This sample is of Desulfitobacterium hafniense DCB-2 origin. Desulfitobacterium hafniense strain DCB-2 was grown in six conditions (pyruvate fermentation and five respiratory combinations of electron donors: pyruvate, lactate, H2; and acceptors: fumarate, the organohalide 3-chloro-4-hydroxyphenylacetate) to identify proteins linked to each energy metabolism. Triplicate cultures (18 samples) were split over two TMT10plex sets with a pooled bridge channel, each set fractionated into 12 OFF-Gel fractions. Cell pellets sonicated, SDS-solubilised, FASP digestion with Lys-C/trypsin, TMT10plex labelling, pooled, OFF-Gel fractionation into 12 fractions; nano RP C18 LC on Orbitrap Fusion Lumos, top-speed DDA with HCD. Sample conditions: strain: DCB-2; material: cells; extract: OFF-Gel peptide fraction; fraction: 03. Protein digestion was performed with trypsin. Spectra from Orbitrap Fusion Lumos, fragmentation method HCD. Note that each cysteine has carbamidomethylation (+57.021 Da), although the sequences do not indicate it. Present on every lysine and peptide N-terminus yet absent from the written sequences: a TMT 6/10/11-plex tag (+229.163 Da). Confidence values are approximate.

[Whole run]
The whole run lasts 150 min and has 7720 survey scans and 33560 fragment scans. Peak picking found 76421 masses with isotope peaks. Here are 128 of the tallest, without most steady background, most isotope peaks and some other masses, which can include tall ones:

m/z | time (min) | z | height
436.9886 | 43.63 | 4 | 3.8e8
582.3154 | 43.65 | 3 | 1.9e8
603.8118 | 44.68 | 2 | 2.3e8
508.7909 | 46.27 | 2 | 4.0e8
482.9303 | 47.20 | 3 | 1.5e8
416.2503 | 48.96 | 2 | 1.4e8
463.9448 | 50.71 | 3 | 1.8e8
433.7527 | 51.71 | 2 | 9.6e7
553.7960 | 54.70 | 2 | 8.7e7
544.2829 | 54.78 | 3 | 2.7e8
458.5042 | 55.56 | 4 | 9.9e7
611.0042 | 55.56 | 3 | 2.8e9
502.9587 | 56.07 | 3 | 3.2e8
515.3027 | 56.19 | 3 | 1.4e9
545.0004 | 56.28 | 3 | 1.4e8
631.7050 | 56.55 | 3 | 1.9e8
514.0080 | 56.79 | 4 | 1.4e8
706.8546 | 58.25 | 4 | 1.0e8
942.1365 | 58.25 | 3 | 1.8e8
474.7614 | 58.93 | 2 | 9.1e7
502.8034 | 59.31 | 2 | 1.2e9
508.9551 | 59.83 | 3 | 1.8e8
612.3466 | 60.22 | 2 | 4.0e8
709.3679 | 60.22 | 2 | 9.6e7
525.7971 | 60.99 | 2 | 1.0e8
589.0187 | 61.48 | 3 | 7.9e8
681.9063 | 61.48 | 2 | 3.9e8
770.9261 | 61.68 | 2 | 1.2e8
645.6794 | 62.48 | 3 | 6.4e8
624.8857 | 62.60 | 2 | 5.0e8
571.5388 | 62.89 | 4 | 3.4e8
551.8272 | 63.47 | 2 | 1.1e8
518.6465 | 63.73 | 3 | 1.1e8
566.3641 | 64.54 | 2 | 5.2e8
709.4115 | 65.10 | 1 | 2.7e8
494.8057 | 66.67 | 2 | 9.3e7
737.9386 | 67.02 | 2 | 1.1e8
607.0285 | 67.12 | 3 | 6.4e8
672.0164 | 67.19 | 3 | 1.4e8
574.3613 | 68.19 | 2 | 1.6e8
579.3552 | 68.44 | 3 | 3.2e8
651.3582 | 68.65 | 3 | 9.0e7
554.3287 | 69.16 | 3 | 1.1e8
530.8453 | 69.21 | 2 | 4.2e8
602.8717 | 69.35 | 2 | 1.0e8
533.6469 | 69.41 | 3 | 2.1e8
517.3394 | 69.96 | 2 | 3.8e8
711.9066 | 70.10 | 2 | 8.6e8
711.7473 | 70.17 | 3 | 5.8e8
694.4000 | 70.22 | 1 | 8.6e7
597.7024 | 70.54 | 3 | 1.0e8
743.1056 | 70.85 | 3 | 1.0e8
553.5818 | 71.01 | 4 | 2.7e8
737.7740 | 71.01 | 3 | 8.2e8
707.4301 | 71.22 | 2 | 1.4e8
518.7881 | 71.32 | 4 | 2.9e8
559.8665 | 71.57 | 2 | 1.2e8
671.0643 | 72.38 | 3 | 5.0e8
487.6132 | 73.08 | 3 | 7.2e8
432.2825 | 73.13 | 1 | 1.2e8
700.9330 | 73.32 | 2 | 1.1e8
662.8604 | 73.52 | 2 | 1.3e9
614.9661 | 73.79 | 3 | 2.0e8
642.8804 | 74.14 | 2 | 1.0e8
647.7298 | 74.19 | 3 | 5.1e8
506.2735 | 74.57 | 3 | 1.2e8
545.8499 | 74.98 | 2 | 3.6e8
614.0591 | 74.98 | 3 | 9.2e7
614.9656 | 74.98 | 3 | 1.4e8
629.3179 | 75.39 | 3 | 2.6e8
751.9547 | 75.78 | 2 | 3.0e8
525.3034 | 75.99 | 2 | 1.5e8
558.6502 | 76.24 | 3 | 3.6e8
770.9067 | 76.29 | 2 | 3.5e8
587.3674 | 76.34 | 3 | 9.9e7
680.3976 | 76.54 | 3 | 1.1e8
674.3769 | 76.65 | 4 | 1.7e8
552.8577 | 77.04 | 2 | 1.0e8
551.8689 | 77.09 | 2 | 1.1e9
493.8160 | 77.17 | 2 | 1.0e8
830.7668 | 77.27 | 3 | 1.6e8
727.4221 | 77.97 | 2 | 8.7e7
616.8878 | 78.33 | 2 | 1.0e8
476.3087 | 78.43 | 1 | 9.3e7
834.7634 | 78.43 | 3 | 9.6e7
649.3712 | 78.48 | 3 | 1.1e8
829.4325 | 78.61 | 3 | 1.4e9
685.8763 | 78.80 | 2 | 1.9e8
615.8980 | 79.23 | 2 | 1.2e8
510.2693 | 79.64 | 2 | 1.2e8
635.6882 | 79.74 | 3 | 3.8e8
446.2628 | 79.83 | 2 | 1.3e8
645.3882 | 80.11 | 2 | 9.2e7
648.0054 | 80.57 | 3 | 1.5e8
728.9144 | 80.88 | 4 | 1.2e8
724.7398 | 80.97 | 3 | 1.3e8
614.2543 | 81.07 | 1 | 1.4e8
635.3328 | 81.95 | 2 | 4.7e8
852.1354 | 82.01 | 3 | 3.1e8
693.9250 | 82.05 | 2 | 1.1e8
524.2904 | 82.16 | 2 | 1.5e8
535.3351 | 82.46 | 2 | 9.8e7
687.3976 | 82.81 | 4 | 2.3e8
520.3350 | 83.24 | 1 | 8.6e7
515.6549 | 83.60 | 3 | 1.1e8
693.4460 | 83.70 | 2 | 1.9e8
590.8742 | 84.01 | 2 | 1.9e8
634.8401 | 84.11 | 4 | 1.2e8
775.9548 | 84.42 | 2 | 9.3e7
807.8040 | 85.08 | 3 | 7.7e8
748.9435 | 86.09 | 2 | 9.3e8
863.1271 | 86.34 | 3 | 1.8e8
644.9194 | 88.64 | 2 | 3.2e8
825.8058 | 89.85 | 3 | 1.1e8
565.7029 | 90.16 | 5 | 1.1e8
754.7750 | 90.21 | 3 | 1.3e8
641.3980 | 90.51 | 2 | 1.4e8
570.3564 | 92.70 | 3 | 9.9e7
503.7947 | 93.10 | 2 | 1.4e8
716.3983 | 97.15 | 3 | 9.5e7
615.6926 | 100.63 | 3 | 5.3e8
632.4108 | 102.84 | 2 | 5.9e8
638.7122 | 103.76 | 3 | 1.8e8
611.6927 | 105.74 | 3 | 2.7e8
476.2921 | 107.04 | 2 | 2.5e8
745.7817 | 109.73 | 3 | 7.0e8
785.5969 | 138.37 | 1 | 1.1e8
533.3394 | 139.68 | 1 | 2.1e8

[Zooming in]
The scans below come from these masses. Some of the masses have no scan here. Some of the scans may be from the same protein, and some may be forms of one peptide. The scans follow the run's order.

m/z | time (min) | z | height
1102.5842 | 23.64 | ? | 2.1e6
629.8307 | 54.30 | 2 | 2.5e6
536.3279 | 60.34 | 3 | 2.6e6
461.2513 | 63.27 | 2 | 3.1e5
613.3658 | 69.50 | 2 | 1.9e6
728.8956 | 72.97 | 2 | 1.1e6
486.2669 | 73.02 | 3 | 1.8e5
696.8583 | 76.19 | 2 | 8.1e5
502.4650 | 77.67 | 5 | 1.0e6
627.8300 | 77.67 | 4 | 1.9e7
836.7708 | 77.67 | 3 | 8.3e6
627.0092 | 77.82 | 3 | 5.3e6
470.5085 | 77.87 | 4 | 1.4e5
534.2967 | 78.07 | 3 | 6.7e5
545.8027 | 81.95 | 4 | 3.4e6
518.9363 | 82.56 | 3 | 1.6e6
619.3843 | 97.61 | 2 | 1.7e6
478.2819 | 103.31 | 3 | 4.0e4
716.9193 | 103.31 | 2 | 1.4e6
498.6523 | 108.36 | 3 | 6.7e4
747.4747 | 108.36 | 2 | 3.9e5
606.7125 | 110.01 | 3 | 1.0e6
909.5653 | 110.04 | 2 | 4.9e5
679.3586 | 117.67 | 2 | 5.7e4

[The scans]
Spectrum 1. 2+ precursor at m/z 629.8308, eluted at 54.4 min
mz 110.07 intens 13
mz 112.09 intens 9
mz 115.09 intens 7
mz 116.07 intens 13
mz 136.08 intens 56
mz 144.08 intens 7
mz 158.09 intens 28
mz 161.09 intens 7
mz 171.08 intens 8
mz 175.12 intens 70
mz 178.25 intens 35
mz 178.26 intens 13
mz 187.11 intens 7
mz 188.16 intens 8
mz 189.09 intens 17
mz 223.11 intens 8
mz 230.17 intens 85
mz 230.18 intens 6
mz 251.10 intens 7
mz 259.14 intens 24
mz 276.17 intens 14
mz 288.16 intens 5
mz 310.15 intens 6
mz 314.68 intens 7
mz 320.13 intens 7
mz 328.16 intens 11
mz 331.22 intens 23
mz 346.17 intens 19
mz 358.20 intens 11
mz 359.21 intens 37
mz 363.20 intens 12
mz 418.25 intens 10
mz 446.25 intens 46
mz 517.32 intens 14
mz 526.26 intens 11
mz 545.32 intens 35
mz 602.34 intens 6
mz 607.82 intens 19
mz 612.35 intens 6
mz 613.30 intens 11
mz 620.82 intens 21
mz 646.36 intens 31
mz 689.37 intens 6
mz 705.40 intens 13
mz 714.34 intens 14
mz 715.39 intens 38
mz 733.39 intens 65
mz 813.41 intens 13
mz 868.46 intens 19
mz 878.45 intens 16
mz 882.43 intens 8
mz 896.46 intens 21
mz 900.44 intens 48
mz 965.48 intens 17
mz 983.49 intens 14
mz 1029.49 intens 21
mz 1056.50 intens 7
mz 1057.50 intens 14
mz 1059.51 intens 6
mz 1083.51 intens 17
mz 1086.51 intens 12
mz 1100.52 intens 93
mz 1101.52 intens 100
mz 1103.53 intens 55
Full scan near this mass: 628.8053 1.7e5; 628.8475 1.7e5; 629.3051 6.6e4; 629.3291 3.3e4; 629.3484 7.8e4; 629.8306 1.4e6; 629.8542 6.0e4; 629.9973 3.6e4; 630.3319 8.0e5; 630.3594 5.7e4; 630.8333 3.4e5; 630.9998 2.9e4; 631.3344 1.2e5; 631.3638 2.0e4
Fragment assignments: 175.12 = y1 +R, 276.17 = y2 +T, 363.20 = y3 +S, 526.26 = y4 +Y, 613.30 = y5 +S, 714.34 = y6 +T, 813.41 = y7 +V, 900.44 = y8 +S, 359.21 = b1 +E, 446.25 = b2 +S, 545.32 = b3 +V, 646.36 = b4 +T, 733.39 = b5 +S, 896.46 = b6 +Y, 983.49 = b7 +S, 158.09 = y1-NH3, 259.14 = y2-NH3, 346.17 = y3-NH3, 882.43 = y8-H2O, 715.39 = b5-H2O, 878.45 = b6-H2O, 965.48 = b7-H2O, 331.22 = a1, 418.25 = a2, 517.32 = a3, 705.40 = a5, 868.46 = a6, 620.82 = p-H2O++, 161.09 = internal TS-CO, 171.08 = internal TS-H2O, 187.11 = internal SV, 189.09 = internal TS, 223.11 = internal SY-CO, 251.10 = internal SY, 288.16 = internal SVT, 112.09 = imm(R-NH3), 136.08 = imm(Y), 230.17 = cleaved tag
Call: ESVTSYSTR [confident]

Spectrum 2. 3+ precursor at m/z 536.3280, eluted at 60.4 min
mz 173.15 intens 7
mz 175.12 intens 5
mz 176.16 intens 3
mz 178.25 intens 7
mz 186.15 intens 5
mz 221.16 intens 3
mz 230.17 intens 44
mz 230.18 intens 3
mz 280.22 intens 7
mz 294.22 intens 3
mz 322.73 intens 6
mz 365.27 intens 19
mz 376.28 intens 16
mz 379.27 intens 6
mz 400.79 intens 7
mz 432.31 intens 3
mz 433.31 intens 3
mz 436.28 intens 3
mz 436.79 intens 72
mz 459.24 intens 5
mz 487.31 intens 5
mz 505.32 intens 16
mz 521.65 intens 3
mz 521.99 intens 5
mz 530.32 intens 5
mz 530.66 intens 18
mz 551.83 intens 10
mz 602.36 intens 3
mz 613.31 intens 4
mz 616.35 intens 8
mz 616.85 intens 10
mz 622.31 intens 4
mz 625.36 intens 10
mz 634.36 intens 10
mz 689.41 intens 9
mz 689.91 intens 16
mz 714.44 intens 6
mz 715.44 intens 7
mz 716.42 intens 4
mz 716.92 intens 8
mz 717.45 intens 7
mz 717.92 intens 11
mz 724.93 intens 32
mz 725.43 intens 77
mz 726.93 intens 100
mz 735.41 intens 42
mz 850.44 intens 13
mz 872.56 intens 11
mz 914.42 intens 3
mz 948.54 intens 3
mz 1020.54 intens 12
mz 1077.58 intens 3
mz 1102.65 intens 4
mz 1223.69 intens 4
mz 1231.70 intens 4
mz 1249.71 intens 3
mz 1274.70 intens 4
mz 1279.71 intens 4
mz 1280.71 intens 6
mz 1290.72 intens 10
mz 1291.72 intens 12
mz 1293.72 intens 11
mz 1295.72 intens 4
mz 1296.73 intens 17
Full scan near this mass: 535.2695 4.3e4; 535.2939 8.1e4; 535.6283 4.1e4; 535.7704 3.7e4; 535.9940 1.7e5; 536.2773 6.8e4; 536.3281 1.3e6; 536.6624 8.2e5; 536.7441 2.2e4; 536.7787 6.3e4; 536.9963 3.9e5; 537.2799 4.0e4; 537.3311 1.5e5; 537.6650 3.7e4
Fragment assignments: 376.28 = y1 +K, 505.32 = y2 +E, 634.36 = y3 +E, 735.41 = y4 +T, 850.44 = y5 +D, 1020.54 = y7 +GL, 294.22 = b1++ +K, 322.73 = b2++ +G, 379.27 = b3++ +L, 872.56 = b4 +D, 436.79 = b4++, 487.31 = b5++ +T, 1102.65 = b6 +E, 551.83 = b6++, 1231.70 = b7 +E, 616.35 = b7++, 530.32 = p-H2O+++, 230.17 = cleaved tag, 616.85 = b7++ iso1
Call: KGLDTEEK [confident]

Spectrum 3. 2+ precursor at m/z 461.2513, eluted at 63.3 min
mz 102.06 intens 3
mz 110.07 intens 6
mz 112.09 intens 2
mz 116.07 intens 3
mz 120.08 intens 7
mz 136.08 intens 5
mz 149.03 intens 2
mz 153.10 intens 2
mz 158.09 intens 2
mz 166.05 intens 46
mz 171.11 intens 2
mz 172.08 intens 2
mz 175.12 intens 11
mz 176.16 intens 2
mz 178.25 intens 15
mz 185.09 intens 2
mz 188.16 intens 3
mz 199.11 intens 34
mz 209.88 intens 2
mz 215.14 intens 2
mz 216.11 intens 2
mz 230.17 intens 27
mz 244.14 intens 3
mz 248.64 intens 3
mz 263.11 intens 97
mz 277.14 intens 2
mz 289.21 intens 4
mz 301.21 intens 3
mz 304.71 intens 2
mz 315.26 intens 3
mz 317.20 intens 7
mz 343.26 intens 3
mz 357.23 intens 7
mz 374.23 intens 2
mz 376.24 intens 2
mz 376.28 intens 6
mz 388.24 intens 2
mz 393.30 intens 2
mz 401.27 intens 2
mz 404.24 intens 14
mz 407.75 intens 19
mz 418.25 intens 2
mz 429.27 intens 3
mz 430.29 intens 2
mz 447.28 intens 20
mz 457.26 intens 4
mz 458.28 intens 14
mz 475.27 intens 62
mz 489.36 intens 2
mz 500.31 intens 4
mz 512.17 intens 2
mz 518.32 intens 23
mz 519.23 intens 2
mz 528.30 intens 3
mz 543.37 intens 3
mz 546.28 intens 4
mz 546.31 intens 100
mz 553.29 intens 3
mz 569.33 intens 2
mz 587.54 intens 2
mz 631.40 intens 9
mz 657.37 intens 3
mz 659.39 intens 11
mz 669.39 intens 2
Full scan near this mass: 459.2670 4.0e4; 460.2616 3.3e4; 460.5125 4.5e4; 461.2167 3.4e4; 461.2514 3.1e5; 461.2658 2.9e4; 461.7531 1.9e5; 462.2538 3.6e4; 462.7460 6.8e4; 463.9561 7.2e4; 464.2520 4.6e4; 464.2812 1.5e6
Fragment assignments: 166.05 = y1 +M[+15.9949], 263.11 = y2 +P, 317.20 = b1 +S, 404.24 = b2 +S, 475.27 = b3 +A, 546.31 = b4 +A, 659.39 = b5 +I, 102.06 = y1-CH4SO, 199.11 = y2-CH4SO, 457.26 = b3-H2O, 528.30 = b4-H2O, 289.21 = a1, 376.24 = a2, 447.28 = a3, 518.32 = a4, 631.40 = a5, 230.17 = cleaved tag
Call: SSAAIPM[+15.9949] [confident]

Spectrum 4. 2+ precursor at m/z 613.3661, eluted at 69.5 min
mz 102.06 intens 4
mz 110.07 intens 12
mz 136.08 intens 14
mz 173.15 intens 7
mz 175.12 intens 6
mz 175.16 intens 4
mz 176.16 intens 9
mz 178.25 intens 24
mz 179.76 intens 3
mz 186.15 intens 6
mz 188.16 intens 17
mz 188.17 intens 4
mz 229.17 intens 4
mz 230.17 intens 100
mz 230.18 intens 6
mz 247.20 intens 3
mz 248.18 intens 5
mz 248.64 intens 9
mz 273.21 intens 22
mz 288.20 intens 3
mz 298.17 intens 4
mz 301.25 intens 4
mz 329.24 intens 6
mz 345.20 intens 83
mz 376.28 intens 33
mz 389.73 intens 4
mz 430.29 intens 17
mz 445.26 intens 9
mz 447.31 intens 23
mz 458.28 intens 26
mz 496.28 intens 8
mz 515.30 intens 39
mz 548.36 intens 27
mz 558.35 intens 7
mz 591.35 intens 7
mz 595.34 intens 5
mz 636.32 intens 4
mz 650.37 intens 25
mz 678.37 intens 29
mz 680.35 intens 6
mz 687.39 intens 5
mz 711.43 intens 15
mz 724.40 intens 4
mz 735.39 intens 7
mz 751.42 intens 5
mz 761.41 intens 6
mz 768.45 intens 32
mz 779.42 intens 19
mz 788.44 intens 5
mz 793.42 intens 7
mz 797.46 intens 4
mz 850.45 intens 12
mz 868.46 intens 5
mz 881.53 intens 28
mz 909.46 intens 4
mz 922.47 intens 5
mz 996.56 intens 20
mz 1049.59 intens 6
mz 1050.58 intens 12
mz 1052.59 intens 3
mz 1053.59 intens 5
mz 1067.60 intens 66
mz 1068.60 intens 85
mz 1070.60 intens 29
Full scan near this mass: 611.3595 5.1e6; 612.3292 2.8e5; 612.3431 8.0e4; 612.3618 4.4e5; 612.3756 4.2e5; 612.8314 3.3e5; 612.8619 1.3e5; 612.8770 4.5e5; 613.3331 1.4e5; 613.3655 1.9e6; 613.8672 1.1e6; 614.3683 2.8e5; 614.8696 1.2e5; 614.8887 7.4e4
Fragment assignments: 376.28 = y1 +K, 447.31 = y2 +A, 548.36 = y3 +T, 711.43 = y4 +Y, 768.45 = y5 +G, 881.53 = y6 +L, 345.20 = b1 +D, 458.28 = b2 +L, 515.30 = b3 +G, 678.37 = b4 +Y, 779.42 = b5 +T, 850.45 = b6 +A, 751.42 = y5-NH3, 761.41 = b5-H2O, 430.29 = a2, 650.37 = a4, 136.08 = imm(Y), 230.17 = cleaved tag
Call: DLGYTAK [confident]

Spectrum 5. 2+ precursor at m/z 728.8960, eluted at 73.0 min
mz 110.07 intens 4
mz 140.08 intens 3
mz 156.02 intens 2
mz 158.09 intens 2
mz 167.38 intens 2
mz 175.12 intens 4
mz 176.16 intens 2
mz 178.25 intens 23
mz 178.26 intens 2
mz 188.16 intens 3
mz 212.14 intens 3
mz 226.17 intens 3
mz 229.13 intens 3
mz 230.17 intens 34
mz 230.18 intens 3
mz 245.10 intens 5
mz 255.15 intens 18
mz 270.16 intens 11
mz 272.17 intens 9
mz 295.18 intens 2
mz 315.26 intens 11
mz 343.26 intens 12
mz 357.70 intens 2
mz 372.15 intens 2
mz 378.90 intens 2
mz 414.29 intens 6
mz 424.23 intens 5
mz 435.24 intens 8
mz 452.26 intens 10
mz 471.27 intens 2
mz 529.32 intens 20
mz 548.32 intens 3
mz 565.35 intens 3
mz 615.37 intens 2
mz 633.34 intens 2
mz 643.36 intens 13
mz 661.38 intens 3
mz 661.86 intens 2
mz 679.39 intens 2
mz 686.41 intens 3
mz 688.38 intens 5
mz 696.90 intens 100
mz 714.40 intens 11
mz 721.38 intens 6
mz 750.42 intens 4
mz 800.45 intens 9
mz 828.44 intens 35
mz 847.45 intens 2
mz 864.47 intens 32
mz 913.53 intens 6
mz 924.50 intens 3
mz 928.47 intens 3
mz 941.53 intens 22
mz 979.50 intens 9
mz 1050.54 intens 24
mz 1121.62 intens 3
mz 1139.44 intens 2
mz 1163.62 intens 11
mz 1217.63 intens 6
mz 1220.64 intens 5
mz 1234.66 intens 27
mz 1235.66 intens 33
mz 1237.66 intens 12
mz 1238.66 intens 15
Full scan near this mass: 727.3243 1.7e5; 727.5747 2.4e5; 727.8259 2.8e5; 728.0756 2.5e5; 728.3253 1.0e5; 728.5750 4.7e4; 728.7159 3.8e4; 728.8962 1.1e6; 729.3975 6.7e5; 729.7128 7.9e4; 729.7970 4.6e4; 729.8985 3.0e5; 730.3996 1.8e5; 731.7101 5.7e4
Fragment assignments: 175.12 = y1 +R, 272.17 = y2 +P, 928.47 = y8, 343.26 = b1 +L, 414.29 = b2 +A, 529.32 = b3 +D, 643.36 = b4 +N, 714.40 = b5 +A, 828.44 = b6 +N, 941.53 = b7 +L, 158.09 = y1-NH3, 255.15 = y2-NH3, 452.26 = y4-CH4SO, 565.35 = y5-CH4SO, 679.39 = y6-CH4SO, 750.42 = y7-CH4SO, 864.47 = y8-CH4SO, 979.50 = y9-CH4SO, 1050.54 = y10-CH4SO, 924.50 = b7-NH3, 1121.62 = b9-CH4SO, 315.26 = a1, 615.37 = a4, 686.41 = a5, 800.45 = a6, 913.53 = a7, 696.90 = p-CH4SO++, 372.15 = internal ADNA, 230.17 = cleaved tag
Call: LADNANLPM[+15.9949]PR [confident]

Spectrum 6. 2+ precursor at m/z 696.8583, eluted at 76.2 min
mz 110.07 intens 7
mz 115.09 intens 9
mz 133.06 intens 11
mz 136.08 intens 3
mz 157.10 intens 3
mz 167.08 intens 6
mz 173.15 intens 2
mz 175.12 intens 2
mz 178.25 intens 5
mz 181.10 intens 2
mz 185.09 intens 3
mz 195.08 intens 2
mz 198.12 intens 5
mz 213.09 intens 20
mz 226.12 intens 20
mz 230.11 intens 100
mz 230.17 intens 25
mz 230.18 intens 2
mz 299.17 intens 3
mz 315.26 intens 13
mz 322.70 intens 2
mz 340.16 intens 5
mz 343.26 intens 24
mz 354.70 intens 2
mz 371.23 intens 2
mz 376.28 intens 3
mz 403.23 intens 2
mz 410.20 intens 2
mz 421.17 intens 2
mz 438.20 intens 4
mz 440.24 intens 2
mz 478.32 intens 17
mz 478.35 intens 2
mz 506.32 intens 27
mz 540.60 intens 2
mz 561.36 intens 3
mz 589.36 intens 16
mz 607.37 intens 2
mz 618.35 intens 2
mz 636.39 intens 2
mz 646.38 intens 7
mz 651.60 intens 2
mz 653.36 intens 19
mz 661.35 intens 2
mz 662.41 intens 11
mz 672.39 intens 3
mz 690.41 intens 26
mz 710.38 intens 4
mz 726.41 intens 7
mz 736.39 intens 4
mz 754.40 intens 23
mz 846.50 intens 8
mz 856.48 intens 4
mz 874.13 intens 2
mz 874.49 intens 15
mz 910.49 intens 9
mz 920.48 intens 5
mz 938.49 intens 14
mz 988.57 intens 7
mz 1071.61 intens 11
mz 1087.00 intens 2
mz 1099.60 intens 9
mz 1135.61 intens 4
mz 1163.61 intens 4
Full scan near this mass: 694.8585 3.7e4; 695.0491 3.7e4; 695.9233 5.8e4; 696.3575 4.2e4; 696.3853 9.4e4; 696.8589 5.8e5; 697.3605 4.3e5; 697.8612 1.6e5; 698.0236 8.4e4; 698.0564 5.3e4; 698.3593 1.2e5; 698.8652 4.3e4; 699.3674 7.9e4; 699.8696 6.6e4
Fragment assignments: 133.06 = y1 +N, 230.11 = y2 +P, 343.26 = b1 +L, 506.32 = b2 +Y, 653.36 = b3 +M[+15.9949], 754.40 = b4 +T, 938.49 = b6 +PS, 1163.61 = b8 +PQ, 213.09 = y2-NH3, 340.16 = y3-H2O, 438.20 = y4-NH3, 589.36 = b3-CH4SO, 690.41 = b4-CH4SO, 736.39 = b4-H2O, 874.49 = b6-CH4SO, 920.48 = b6-H2O, 1099.60 = b8-CH4SO, 315.26 = a1, 478.32 = a2, 726.41 = a4, 910.49 = a6, 1135.61 = a8, 157.10 = internal PS-CO, 167.08 = internal PS-H2O, 185.09 = internal PS, 198.12 = internal PQ-CO, 226.12 = internal PQ, 410.20 = internal PSPQ, 136.08 = imm(Y), 230.17 = cleaved tag
Call: LYM[+15.9949]TPSPQPN [confident]

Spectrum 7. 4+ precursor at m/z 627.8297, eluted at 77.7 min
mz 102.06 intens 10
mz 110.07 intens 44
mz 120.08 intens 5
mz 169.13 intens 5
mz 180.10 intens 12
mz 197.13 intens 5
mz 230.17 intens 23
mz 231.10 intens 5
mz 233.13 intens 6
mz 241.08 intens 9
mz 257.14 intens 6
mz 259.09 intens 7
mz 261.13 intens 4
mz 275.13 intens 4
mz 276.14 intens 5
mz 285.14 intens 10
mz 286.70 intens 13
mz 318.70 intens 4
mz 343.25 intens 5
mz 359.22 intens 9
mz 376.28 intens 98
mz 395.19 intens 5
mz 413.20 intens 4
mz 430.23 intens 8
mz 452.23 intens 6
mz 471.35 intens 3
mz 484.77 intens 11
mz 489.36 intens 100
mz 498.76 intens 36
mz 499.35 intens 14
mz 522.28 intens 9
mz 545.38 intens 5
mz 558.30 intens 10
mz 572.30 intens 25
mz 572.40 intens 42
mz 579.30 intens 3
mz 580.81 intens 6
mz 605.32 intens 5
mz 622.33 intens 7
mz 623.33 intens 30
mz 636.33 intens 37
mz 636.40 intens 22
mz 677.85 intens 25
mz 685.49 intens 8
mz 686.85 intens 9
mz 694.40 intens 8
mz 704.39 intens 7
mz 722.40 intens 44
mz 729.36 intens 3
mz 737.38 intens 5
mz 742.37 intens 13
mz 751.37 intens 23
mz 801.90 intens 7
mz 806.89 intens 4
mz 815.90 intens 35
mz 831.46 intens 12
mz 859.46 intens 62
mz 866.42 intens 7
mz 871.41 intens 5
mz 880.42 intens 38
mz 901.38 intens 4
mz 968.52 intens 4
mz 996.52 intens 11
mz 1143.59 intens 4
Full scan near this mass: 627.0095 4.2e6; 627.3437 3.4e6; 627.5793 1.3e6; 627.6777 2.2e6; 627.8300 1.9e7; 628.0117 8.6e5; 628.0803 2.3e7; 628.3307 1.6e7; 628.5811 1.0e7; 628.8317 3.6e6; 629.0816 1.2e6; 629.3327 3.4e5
Fragment assignments: 376.28 = y1 +K, 489.36 = y2 +L, 636.40 = y3 +M[+15.9949], 318.70 = y3++, 359.22 = b1 +E, 522.28 = b2 +Y, 623.33 = b3 +T, 722.40 = b4 +V, 859.46 = b5 +H, 430.23 = b5++, 996.52 = b6 +H, 498.76 = b6++, 1143.59 = b7 +F, 572.30 = b7++, 636.33 = b8++ +Q, 686.85 = b9++ +T, 751.37 = b10++ +E, 815.90 = b11++ +E, 880.42 = b12++ +E, 471.35 = y2-H2O, 572.40 = y3-CH4SO, 286.70 = y3-CH4SO++, 685.49 = y4-CH4SO, 605.32 = b3-H2O, 704.39 = b4-H2O, 677.85 = b9-H2O++, 742.37 = b10-H2O++, 806.89 = b11-H2O++, 871.41 = b12-H2O++, 694.40 = a4, 831.46 = a5, 968.52 = a6, 231.10 = internal TE, 233.13 = internal LM[+15.9949]-CO, 241.08 = internal EE-H2O, 257.14 = internal HF-CO, 259.09 = internal EE, 261.13 = internal LM[+15.9949], 275.13 = internal HH, 276.14 = internal FQ, 285.14 = internal HF, 413.20 = internal HFQ, 102.06 = imm(E), 110.07 = imm(H), 120.08 = imm(F), 230.17 = cleaved tag
Call: EYTVHHFQTEEELM[+15.9949]LK [confident]

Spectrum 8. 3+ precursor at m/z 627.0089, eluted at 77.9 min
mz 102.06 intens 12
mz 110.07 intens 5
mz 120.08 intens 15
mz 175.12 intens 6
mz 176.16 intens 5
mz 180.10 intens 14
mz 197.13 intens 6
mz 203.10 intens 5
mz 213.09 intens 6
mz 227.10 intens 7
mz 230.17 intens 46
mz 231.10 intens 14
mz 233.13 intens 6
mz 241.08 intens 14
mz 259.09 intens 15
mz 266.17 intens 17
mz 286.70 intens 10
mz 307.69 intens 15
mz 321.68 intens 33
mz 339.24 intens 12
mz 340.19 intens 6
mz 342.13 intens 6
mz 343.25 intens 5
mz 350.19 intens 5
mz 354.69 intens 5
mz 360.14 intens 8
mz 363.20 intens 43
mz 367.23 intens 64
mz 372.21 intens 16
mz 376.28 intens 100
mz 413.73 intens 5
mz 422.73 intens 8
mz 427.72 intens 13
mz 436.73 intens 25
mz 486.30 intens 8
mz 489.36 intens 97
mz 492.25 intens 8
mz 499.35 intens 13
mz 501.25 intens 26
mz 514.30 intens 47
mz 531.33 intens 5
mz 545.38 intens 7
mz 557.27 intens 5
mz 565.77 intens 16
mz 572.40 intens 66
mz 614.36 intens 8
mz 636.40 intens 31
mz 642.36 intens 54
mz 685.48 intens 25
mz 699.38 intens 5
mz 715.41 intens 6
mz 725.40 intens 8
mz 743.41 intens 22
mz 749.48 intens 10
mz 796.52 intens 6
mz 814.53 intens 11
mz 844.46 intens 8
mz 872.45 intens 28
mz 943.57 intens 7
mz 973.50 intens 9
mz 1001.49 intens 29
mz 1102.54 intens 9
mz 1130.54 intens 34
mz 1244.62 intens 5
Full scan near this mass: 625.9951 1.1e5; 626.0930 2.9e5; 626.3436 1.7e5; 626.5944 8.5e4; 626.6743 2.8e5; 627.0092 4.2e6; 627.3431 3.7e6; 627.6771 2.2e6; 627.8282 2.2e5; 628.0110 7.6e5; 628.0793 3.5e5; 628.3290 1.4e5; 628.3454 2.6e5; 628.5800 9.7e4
Against scan 7, the neutral mass is about 629.28 Da lighter. Recurring here: that scan's y1, y2 and y3. Shifted by that mass, divided by the ion's charge: scan 7's b6 to 367.23 (b1 here), b7 to 514.30 (b2 here), b8++ to 321.68 (b3++ here), b9++ to 372.21 (b4++ here), b10++ to 436.73 (b5++ here).
Fragment assignments: 376.28 = y1 +K, 489.36 = y2 +L, 636.40 = y3 +M[+15.9949], 749.48 = y4 +L, 367.23 = b1 +H, 514.30 = b2 +F, 642.36 = b3 +Q, 321.68 = b3++, 743.41 = b4 +T, 372.21 = b4++, 872.45 = b5 +E, 436.73 = b5++, 1001.49 = b6 +E, 501.25 = b6++, 1130.54 = b7 +E, 565.77 = b7++, 572.40 = y3-CH4SO, 685.48 = y4-CH4SO, 814.53 = y5-CH4SO, 943.57 = y6-CH4SO, 725.40 = b4-H2O, 363.20 = b4-H2O++, 427.72 = b5-H2O++, 492.25 = b6-H2O++, 339.24 = a1, 486.30 = a2, 614.36 = a3, 715.41 = a4, 844.46 = a5, 973.50 = a6, 1102.54 = a7, 203.10 = internal TE-CO, 213.09 = internal TE-H2O, 231.10 = internal TE, 241.08 = internal EE-H2O, 259.09 = internal EE, 342.13 = internal TEE-H2O, 360.14 = internal TEE, 102.06 = imm(E), 110.07 = imm(H), 120.08 = imm(F), 230.17 = cleaved tag
Call: HFQTEEELM[+15.9949]LK [confident]

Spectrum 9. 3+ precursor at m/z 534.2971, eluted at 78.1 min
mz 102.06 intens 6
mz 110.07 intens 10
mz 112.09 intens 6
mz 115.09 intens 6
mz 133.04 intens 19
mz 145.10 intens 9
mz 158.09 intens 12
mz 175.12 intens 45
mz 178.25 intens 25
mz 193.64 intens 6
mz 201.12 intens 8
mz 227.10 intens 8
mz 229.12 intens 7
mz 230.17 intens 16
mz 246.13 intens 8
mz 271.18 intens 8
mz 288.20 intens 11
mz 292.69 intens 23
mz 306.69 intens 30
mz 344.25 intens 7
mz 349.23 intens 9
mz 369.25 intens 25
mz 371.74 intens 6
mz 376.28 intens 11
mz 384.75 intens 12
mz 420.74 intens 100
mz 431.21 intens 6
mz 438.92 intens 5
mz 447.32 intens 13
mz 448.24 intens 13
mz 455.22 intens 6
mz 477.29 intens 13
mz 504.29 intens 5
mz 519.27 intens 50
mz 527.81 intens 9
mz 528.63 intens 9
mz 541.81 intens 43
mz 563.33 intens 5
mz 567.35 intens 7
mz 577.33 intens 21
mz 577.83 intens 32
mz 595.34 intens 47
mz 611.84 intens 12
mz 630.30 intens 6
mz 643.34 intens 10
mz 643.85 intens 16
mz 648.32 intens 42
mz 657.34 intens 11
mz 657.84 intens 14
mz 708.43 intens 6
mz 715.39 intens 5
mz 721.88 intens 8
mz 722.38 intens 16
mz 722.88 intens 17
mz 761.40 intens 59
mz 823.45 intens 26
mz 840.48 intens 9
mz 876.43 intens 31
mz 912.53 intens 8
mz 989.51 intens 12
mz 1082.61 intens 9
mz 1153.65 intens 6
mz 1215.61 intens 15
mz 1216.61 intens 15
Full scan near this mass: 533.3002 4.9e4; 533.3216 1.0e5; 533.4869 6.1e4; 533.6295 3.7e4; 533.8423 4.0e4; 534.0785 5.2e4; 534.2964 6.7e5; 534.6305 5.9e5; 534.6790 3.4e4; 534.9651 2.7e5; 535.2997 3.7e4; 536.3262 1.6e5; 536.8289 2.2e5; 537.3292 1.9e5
Fragment assignments: 175.12 = y1 +R, 288.20 = y2 +I, 448.24 = y3 +C, 519.27 = y4 +A, 648.32 = y5 +E, 761.40 = y6 +L, 876.43 = y7 +D, 989.51 = y8 +I, 1215.61 = y10 +PE, 193.64 = b1++ +R, 306.69 = b3++ +PE, 840.48 = b5 +ID, 420.74 = b5++, 477.29 = b6++ +L, 1082.61 = b7 +E, 541.81 = b7++, 1153.65 = b8 +A, 577.33 = b8++, 657.34 = b9++ +C, 158.09 = y1-NH3, 271.18 = y2-NH3, 431.21 = y3-NH3, 630.30 = y5-H2O, 595.34 = b3-NH3, 708.43 = b4-NH3, 823.45 = b5-NH3, 528.63 = p-NH3+++, 201.12 = internal ID-CO, 227.10 = internal PE, 229.12 = internal ID, 455.22 = internal PEID, 102.06 = imm(E), 112.09 = imm(R-NH3), 133.04 = imm(C(cam)), 230.17 = cleaved tag, 657.84 = b9++ iso1, 1216.61 = y10 iso1
Call: RPEIDLEACIR [confident]

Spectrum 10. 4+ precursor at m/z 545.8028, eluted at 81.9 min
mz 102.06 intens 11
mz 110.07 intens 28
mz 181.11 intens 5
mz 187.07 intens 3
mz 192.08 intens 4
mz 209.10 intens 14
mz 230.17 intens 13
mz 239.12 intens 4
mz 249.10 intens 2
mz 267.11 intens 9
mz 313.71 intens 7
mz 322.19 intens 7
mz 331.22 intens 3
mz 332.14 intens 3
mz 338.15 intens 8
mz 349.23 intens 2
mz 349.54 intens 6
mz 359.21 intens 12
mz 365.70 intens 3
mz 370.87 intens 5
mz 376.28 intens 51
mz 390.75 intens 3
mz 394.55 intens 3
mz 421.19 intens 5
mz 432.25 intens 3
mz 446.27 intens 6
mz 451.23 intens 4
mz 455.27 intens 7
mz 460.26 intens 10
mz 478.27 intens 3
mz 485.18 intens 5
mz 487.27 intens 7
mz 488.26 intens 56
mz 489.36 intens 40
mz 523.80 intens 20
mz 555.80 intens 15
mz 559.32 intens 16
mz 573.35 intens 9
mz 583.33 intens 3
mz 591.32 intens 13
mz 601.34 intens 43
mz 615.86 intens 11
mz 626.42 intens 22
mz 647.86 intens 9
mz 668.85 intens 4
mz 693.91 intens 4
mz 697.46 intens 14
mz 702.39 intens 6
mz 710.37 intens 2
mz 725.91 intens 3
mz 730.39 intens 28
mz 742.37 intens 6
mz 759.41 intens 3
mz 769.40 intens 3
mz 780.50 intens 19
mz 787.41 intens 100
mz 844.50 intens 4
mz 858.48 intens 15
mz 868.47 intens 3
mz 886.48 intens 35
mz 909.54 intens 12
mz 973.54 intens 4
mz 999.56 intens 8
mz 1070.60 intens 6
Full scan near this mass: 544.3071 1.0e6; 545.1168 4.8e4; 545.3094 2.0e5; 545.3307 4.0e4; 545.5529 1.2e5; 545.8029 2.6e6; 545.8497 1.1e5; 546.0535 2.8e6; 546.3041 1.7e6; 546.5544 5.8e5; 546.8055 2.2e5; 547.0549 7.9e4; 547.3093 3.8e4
Fragment assignments: 376.28 = y1 +K, 489.36 = y2 +I, 626.42 = y3 +H, 313.71 = y3++, 697.46 = y4 +A, 349.23 = y4++, 844.50 = y5 +M[+15.9949], 973.54 = y6 +E, 487.27 = y6++, 555.80 = y7++ +H, 370.87 = y7+++, 591.32 = y8++ +A, 394.55 = y8+++, 647.86 = y9++ +L, 432.25 = y9+++, 725.91 = y11++ +GV, 359.21 = b1 +E, 488.26 = b2 +E, 601.34 = b3 +L, 730.39 = b4 +E, 787.41 = b5 +G, 886.48 = b6 +V, 999.56 = b7 +L, 1070.60 = b8 +A, 668.85 = b10++ +HE, 742.37 = b11++ +M[+15.9949], 780.50 = y5-CH4SO, 909.54 = y6-CH4SO, 455.27 = y6-CH4SO++, 478.27 = y6-H2O++, 523.80 = y7-CH4SO++, 559.32 = y8-CH4SO++, 615.86 = y9-CH4SO++, 693.91 = y11-CH4SO++, 583.33 = b3-H2O, 769.40 = b5-H2O, 868.47 = b6-H2O, 331.22 = a1, 460.26 = a2, 573.35 = a3, 702.39 = a4, 759.41 = a5, 858.48 = a6, 181.11 = internal AH-CO, 187.07 = internal EG, 209.10 = internal AH, 239.12 = internal HE-CO, 249.10 = internal HE-H2O, 267.11 = internal HE, 322.19 = internal LAH, 338.15 = internal AHE, 451.23 = internal LAHE, 485.18 = internal AHEM[+15.9949], 102.06 = imm(E), 110.07 = imm(H), 230.17 = cleaved tag
Call: EELEGVLAHEM[+15.9949]AHIK [confident]

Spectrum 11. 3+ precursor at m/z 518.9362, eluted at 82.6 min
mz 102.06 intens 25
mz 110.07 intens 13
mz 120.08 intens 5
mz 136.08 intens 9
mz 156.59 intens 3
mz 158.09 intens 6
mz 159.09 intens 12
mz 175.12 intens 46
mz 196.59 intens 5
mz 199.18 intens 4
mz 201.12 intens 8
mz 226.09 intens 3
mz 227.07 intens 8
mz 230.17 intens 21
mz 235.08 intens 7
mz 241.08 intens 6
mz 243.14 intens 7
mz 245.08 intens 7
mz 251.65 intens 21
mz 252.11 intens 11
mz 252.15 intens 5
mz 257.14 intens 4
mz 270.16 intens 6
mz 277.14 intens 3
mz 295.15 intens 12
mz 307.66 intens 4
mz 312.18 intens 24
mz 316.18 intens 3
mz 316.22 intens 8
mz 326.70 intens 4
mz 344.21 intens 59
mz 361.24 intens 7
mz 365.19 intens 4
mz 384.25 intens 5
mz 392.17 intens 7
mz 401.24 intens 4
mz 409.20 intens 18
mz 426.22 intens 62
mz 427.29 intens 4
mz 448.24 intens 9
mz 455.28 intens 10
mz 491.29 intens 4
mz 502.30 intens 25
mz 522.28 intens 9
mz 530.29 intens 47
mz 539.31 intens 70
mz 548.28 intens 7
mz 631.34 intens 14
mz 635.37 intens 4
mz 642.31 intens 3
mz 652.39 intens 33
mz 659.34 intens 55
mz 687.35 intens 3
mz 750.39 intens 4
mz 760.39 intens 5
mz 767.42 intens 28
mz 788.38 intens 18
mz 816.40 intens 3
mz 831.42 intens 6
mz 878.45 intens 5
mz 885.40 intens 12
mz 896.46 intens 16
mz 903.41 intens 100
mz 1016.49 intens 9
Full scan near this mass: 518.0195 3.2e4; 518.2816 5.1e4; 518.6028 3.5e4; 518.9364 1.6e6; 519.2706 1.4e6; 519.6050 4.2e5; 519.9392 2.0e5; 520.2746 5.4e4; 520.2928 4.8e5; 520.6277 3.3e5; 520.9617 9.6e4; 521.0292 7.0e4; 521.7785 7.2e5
Fragment assignments: 175.12 = y1 +R, 312.18 = y2 +H, 156.59 = y2++, 426.22 = y3 +N, 539.31 = y4 +L, 270.16 = y4++, 652.39 = y5 +L, 326.70 = y5++, 767.42 = y6 +D, 896.46 = y7 +E, 344.21 = b1 +N, 530.29 = b2 +W, 659.34 = b3 +E, 788.38 = b4 +E, 903.41 = b5 +D, 1016.49 = b6 +L, 158.09 = y1-NH3, 295.15 = y2-NH3, 409.20 = y3-NH3, 522.28 = y4-NH3, 635.37 = y5-NH3, 750.39 = y6-NH3, 878.45 = y7-H2O, 642.31 = b3-NH3, 885.40 = b5-H2O, 316.22 = a1, 502.30 = a2, 631.34 = a3, 760.39 = a4, 227.07 = internal ED-H2O, 245.08 = internal ED, 252.11 = internal NH, 365.19 = internal LNH, 102.06 = imm(E), 110.07 = imm(H), 159.09 = imm(W), 230.17 = cleaved tag
Call: NWEEDLLNHR [confident]

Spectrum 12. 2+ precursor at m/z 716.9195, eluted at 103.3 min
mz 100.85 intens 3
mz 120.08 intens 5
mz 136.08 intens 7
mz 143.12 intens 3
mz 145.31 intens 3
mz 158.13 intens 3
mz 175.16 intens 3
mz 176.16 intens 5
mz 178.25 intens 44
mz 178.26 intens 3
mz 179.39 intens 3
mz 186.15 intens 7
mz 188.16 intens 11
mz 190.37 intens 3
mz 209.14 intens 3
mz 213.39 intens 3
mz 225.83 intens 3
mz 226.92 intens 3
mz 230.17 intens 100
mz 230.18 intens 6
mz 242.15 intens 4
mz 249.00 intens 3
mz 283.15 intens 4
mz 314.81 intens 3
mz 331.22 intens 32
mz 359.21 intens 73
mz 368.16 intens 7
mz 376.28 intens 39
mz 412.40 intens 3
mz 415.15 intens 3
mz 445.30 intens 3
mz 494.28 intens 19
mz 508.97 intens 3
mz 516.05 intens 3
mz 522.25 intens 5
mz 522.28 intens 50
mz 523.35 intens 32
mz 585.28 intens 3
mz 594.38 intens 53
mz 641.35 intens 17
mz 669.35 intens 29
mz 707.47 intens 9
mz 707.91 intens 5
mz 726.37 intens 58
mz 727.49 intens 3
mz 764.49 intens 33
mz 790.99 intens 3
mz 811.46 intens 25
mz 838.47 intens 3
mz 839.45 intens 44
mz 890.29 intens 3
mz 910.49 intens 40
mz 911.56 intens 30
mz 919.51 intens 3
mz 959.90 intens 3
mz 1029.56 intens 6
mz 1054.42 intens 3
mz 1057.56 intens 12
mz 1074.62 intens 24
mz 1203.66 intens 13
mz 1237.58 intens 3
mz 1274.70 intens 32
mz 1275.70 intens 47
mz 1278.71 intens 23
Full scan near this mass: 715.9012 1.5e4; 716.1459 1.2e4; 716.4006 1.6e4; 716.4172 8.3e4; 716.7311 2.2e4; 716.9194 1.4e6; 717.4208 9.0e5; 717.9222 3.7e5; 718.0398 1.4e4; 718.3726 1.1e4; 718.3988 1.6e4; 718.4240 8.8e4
Fragment assignments: 376.28 = y1 +K, 523.35 = y2 +F, 594.38 = y3 +A, 707.47 = y4 +I, 764.49 = y5 +G, 911.56 = y6 +F, 1074.62 = y7 +Y, 359.21 = b1 +E, 522.28 = b2 +Y, 669.35 = b3 +F, 726.37 = b4 +G, 839.45 = b5 +I, 910.49 = b6 +A, 1057.56 = b7 +F, 331.22 = a1, 494.28 = a2, 641.35 = a3, 811.46 = a5, 1029.56 = a7, 707.91 = p-H2O++, 242.15 = internal GIA, 368.16 = internal YFG, 120.08 = imm(F), 136.08 = imm(Y), 230.17 = cleaved tag
Call: EYFGIAFK [confident]

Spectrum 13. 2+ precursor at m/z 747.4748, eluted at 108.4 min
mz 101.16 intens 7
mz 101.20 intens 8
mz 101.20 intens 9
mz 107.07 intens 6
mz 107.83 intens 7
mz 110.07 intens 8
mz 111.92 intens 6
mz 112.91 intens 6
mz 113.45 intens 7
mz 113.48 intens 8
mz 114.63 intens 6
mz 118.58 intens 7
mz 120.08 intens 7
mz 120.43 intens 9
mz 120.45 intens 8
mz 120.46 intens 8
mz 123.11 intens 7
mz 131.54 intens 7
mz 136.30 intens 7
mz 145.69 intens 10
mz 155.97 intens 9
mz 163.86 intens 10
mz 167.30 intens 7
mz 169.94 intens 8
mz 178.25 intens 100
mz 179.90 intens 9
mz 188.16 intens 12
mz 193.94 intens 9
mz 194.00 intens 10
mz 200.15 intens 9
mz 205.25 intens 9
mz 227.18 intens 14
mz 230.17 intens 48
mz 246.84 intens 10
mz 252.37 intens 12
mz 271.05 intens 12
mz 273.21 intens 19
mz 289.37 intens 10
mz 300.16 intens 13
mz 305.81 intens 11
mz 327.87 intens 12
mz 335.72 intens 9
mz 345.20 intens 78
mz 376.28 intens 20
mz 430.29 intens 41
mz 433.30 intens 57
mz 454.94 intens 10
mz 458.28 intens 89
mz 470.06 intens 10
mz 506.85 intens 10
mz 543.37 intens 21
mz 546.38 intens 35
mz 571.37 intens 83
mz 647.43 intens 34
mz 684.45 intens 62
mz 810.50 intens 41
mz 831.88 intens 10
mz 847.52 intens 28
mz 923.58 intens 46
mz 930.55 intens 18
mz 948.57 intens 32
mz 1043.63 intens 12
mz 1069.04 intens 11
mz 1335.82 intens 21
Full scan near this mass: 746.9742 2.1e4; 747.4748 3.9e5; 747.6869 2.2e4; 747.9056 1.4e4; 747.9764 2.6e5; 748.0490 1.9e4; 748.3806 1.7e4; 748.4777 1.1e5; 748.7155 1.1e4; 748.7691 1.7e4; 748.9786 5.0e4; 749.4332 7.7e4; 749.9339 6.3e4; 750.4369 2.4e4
Fragment assignments: 376.28 = y1 +K, 433.30 = y2 +G, 546.38 = y3 +I, 647.43 = y4 +T, 810.50 = y5 +Y, 923.58 = y6 +L, 345.20 = b1 +D, 458.28 = b2 +L, 571.37 = b3 +I, 684.45 = b4 +L, 847.52 = b5 +Y, 948.57 = b6 +T, 930.55 = b6-H2O, 1043.63 = b7-H2O, 430.29 = a2, 543.37 = a3, 227.18 = internal LI, 230.17 = cleaved tag
Call: DLILYTIGK [confident]

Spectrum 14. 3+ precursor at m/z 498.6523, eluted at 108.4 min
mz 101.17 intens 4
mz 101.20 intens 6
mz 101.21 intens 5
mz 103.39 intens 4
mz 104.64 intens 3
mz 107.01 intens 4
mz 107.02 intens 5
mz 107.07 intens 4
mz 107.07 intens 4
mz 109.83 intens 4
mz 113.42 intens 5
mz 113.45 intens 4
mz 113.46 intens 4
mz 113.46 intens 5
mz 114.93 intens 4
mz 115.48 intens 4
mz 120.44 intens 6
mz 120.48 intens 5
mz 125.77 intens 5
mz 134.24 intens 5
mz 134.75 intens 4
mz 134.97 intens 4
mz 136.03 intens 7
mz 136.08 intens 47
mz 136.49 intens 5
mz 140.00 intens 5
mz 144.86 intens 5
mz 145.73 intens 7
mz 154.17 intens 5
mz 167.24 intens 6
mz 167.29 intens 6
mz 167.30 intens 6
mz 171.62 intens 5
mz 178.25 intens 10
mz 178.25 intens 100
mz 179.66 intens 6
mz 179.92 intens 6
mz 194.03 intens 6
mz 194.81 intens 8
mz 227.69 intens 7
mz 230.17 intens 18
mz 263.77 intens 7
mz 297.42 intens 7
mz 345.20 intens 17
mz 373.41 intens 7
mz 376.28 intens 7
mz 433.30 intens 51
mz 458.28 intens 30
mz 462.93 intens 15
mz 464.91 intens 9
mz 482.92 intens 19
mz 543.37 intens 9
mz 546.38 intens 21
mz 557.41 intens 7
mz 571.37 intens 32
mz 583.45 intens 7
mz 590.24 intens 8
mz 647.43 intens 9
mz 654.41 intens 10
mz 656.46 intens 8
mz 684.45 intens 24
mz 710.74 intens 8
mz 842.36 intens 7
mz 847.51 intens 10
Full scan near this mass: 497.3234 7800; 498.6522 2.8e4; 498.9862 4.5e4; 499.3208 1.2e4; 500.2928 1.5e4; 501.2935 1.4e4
The same neutral mass as scan 13, in a different charge state and at about the same time. Recurring here: that scan's b2, b3, b4, b5, y1, y2, y3 and y4.
Fragment assignments: 376.28 = y1 +K, 433.30 = y2 +G, 546.38 = y3 +I, 647.43 = y4 +T, 345.20 = b1 +D, 458.28 = b2 +L, 571.37 = b3 +I, 684.45 = b4 +L, 847.51 = b5 +Y, 543.37 = a3, 656.46 = a4, 136.08 = imm(Y), 230.17 = cleaved tag
Call: DLILYTIGK [confident]

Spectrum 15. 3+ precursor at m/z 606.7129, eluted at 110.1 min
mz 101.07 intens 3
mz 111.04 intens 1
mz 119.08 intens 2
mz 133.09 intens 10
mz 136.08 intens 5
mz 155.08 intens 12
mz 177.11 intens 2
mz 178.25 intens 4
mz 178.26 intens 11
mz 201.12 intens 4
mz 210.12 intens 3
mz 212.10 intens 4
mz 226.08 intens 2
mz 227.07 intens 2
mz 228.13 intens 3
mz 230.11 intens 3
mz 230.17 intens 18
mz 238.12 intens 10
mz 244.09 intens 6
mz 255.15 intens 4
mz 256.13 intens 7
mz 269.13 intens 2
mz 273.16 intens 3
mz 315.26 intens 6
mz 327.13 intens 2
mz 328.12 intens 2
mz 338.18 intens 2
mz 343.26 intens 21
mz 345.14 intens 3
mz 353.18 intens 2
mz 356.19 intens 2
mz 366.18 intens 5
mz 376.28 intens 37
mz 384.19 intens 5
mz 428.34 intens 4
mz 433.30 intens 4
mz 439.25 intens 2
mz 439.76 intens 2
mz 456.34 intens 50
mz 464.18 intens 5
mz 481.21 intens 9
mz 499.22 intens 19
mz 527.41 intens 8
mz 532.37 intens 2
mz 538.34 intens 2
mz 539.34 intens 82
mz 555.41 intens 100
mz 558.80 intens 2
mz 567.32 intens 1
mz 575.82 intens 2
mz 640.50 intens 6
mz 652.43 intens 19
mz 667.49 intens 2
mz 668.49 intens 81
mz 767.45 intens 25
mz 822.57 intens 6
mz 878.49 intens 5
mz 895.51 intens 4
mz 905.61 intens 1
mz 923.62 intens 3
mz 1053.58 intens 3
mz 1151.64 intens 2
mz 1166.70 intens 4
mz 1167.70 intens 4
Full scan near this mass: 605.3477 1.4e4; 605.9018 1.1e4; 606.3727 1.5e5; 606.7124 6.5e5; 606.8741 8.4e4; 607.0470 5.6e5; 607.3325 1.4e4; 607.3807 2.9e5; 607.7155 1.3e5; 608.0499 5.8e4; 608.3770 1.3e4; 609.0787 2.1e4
Fragment assignments: 376.28 = y1 +K, 539.34 = y2 +Y, 652.43 = y3 +I, 767.45 = y4 +D, 895.51 = y5 +Q, 1053.58 = y7 +GT, 575.82 = y8++ +P, 343.26 = b1 +L, 456.34 = b2 +I, 555.41 = b3 +V, 668.49 = b4 +I, 822.57 = b6 +PG, 923.62 = b7 +T, 1166.70 = b9 +QD, 878.49 = y5-NH3, 439.25 = y5-H2O++, 905.61 = b7-H2O, 315.26 = a1, 428.34 = a2, 527.41 = a3, 640.50 = a4, 155.08 = internal PG, 212.10 = internal TQ-H2O, 230.11 = internal TQ, 238.12 = internal PGT-H2O, 244.09 = internal QD, 256.13 = internal PGT, 327.13 = internal TQD-H2O, 345.14 = internal TQD, 384.19 = internal PGTQ, 499.22 = internal PGTQD, 101.07 = imm(Q), 136.08 = imm(Y), 230.17 = cleaved tag, 1167.70 = b9 iso1
Call: LIVIPGTQDIYK [confident]

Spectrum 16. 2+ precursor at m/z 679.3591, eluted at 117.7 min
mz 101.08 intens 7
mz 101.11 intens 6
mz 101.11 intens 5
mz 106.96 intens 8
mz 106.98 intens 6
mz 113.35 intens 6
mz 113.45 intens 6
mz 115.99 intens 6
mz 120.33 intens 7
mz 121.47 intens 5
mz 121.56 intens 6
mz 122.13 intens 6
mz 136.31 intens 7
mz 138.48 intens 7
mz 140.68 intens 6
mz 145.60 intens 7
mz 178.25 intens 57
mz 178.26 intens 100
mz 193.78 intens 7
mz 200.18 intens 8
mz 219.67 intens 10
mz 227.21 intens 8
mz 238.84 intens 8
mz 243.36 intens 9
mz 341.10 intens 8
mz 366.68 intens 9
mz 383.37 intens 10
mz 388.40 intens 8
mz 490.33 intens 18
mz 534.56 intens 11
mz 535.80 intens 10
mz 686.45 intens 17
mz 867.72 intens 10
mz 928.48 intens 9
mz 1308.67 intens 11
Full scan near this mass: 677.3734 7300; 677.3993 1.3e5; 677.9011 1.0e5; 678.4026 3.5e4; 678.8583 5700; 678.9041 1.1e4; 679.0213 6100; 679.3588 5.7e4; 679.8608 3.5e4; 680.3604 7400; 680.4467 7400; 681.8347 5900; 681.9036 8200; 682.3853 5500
Fragment assignments: no assignments
Call: unknown

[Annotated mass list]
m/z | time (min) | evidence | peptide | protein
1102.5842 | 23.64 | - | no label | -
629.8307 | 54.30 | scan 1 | ESVTSYSTR | UspA domain protein (B8FXL6)
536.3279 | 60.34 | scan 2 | KGLDTEEK | Chromosome segregation ATPase-like protein (B8FRF7)
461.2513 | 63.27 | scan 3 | SSAAIPM[+15.9949] | htpX
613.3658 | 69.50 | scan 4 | DLGYTAK | Extracellular solute-binding protein family 3 (B8FYZ5)
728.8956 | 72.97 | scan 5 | LADNANLPM[+15.9949]PR | htpX
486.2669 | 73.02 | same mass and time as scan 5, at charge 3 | LADNANLPM[+15.9949]PR | htpX
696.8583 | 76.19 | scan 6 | LYM[+15.9949]TPSPQPN | htpX
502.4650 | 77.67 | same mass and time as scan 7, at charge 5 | EYTVHHFQTEEELM[+15.9949]LK | Hemerythrin-like metal-binding protein (B8FZG8)
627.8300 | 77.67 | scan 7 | EYTVHHFQTEEELM[+15.9949]LK | Hemerythrin-like metal-binding protein (B8FZG8)
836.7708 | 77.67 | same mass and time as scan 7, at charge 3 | EYTVHHFQTEEELM[+15.9949]LK | Hemerythrin-like metal-binding protein (B8FZG8)
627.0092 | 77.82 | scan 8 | HFQTEEELM[+15.9949]LK | Hemerythrin-like metal-binding protein (B8FZG8)
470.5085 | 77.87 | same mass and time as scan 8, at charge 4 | HFQTEEELM[+15.9949]LK | Hemerythrin-like metal-binding protein (B8FZG8)
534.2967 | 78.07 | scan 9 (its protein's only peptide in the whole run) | RPEIDLEACIR | 4Fe-4S ferredoxin-type domain-containing protein (B8FX06) (rests on one peptide)
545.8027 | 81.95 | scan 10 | EELEGVLAHEM[+15.9949]AHIK | htpX
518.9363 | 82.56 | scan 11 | NWEEDLLNHR | Chromosome segregation ATPase-like protein (B8FRF7)
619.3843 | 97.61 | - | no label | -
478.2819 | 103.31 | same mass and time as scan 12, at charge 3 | EYFGIAFK | Extracellular solute-binding protein family 3 (B8FYZ5)
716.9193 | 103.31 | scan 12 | EYFGIAFK | Extracellular solute-binding protein family 3 (B8FYZ5)
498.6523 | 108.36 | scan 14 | DLILYTIGK | leuC
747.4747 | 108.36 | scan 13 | DLILYTIGK | leuC
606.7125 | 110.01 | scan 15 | LIVIPGTQDIYK | leuC
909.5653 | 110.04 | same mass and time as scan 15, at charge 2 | LIVIPGTQDIYK | leuC
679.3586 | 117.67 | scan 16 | no label | -

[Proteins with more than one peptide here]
- Scans 2 and 11: 2 peptides of Chromosome segregation ATPase-like protein (Dhaf_2035, B8FRF7). These scans cover residues 434-443 and 794-801 of its 1370 residues.
- Scans 3, 5, 6 and 10: 4 peptides of Protease HtpX homolog (htpX, B8G2E4). These scans cover residues 80-100, 126-140 and 236-242 of its 285 residues.
- Scans 4 and 12: 2 peptides of Extracellular solute-binding protein family 3 (Dhaf_4752, B8FYZ5). These scans cover residues 82-88 and 224-231 of its 269 residues.
- Scans 7 and 8: 2 peptides of Hemerythrin-like metal-binding protein (Dhaf_0183, B8FZG8). These scans cover residues 54-69 of its 135 residues.
- Scans 13, 14 and 15: 2 peptides of 3-isopropylmalate dehydratase large subunit (leuC, Q24XT4). These scans cover residues 178-186 and 327-338 of its 421 residues.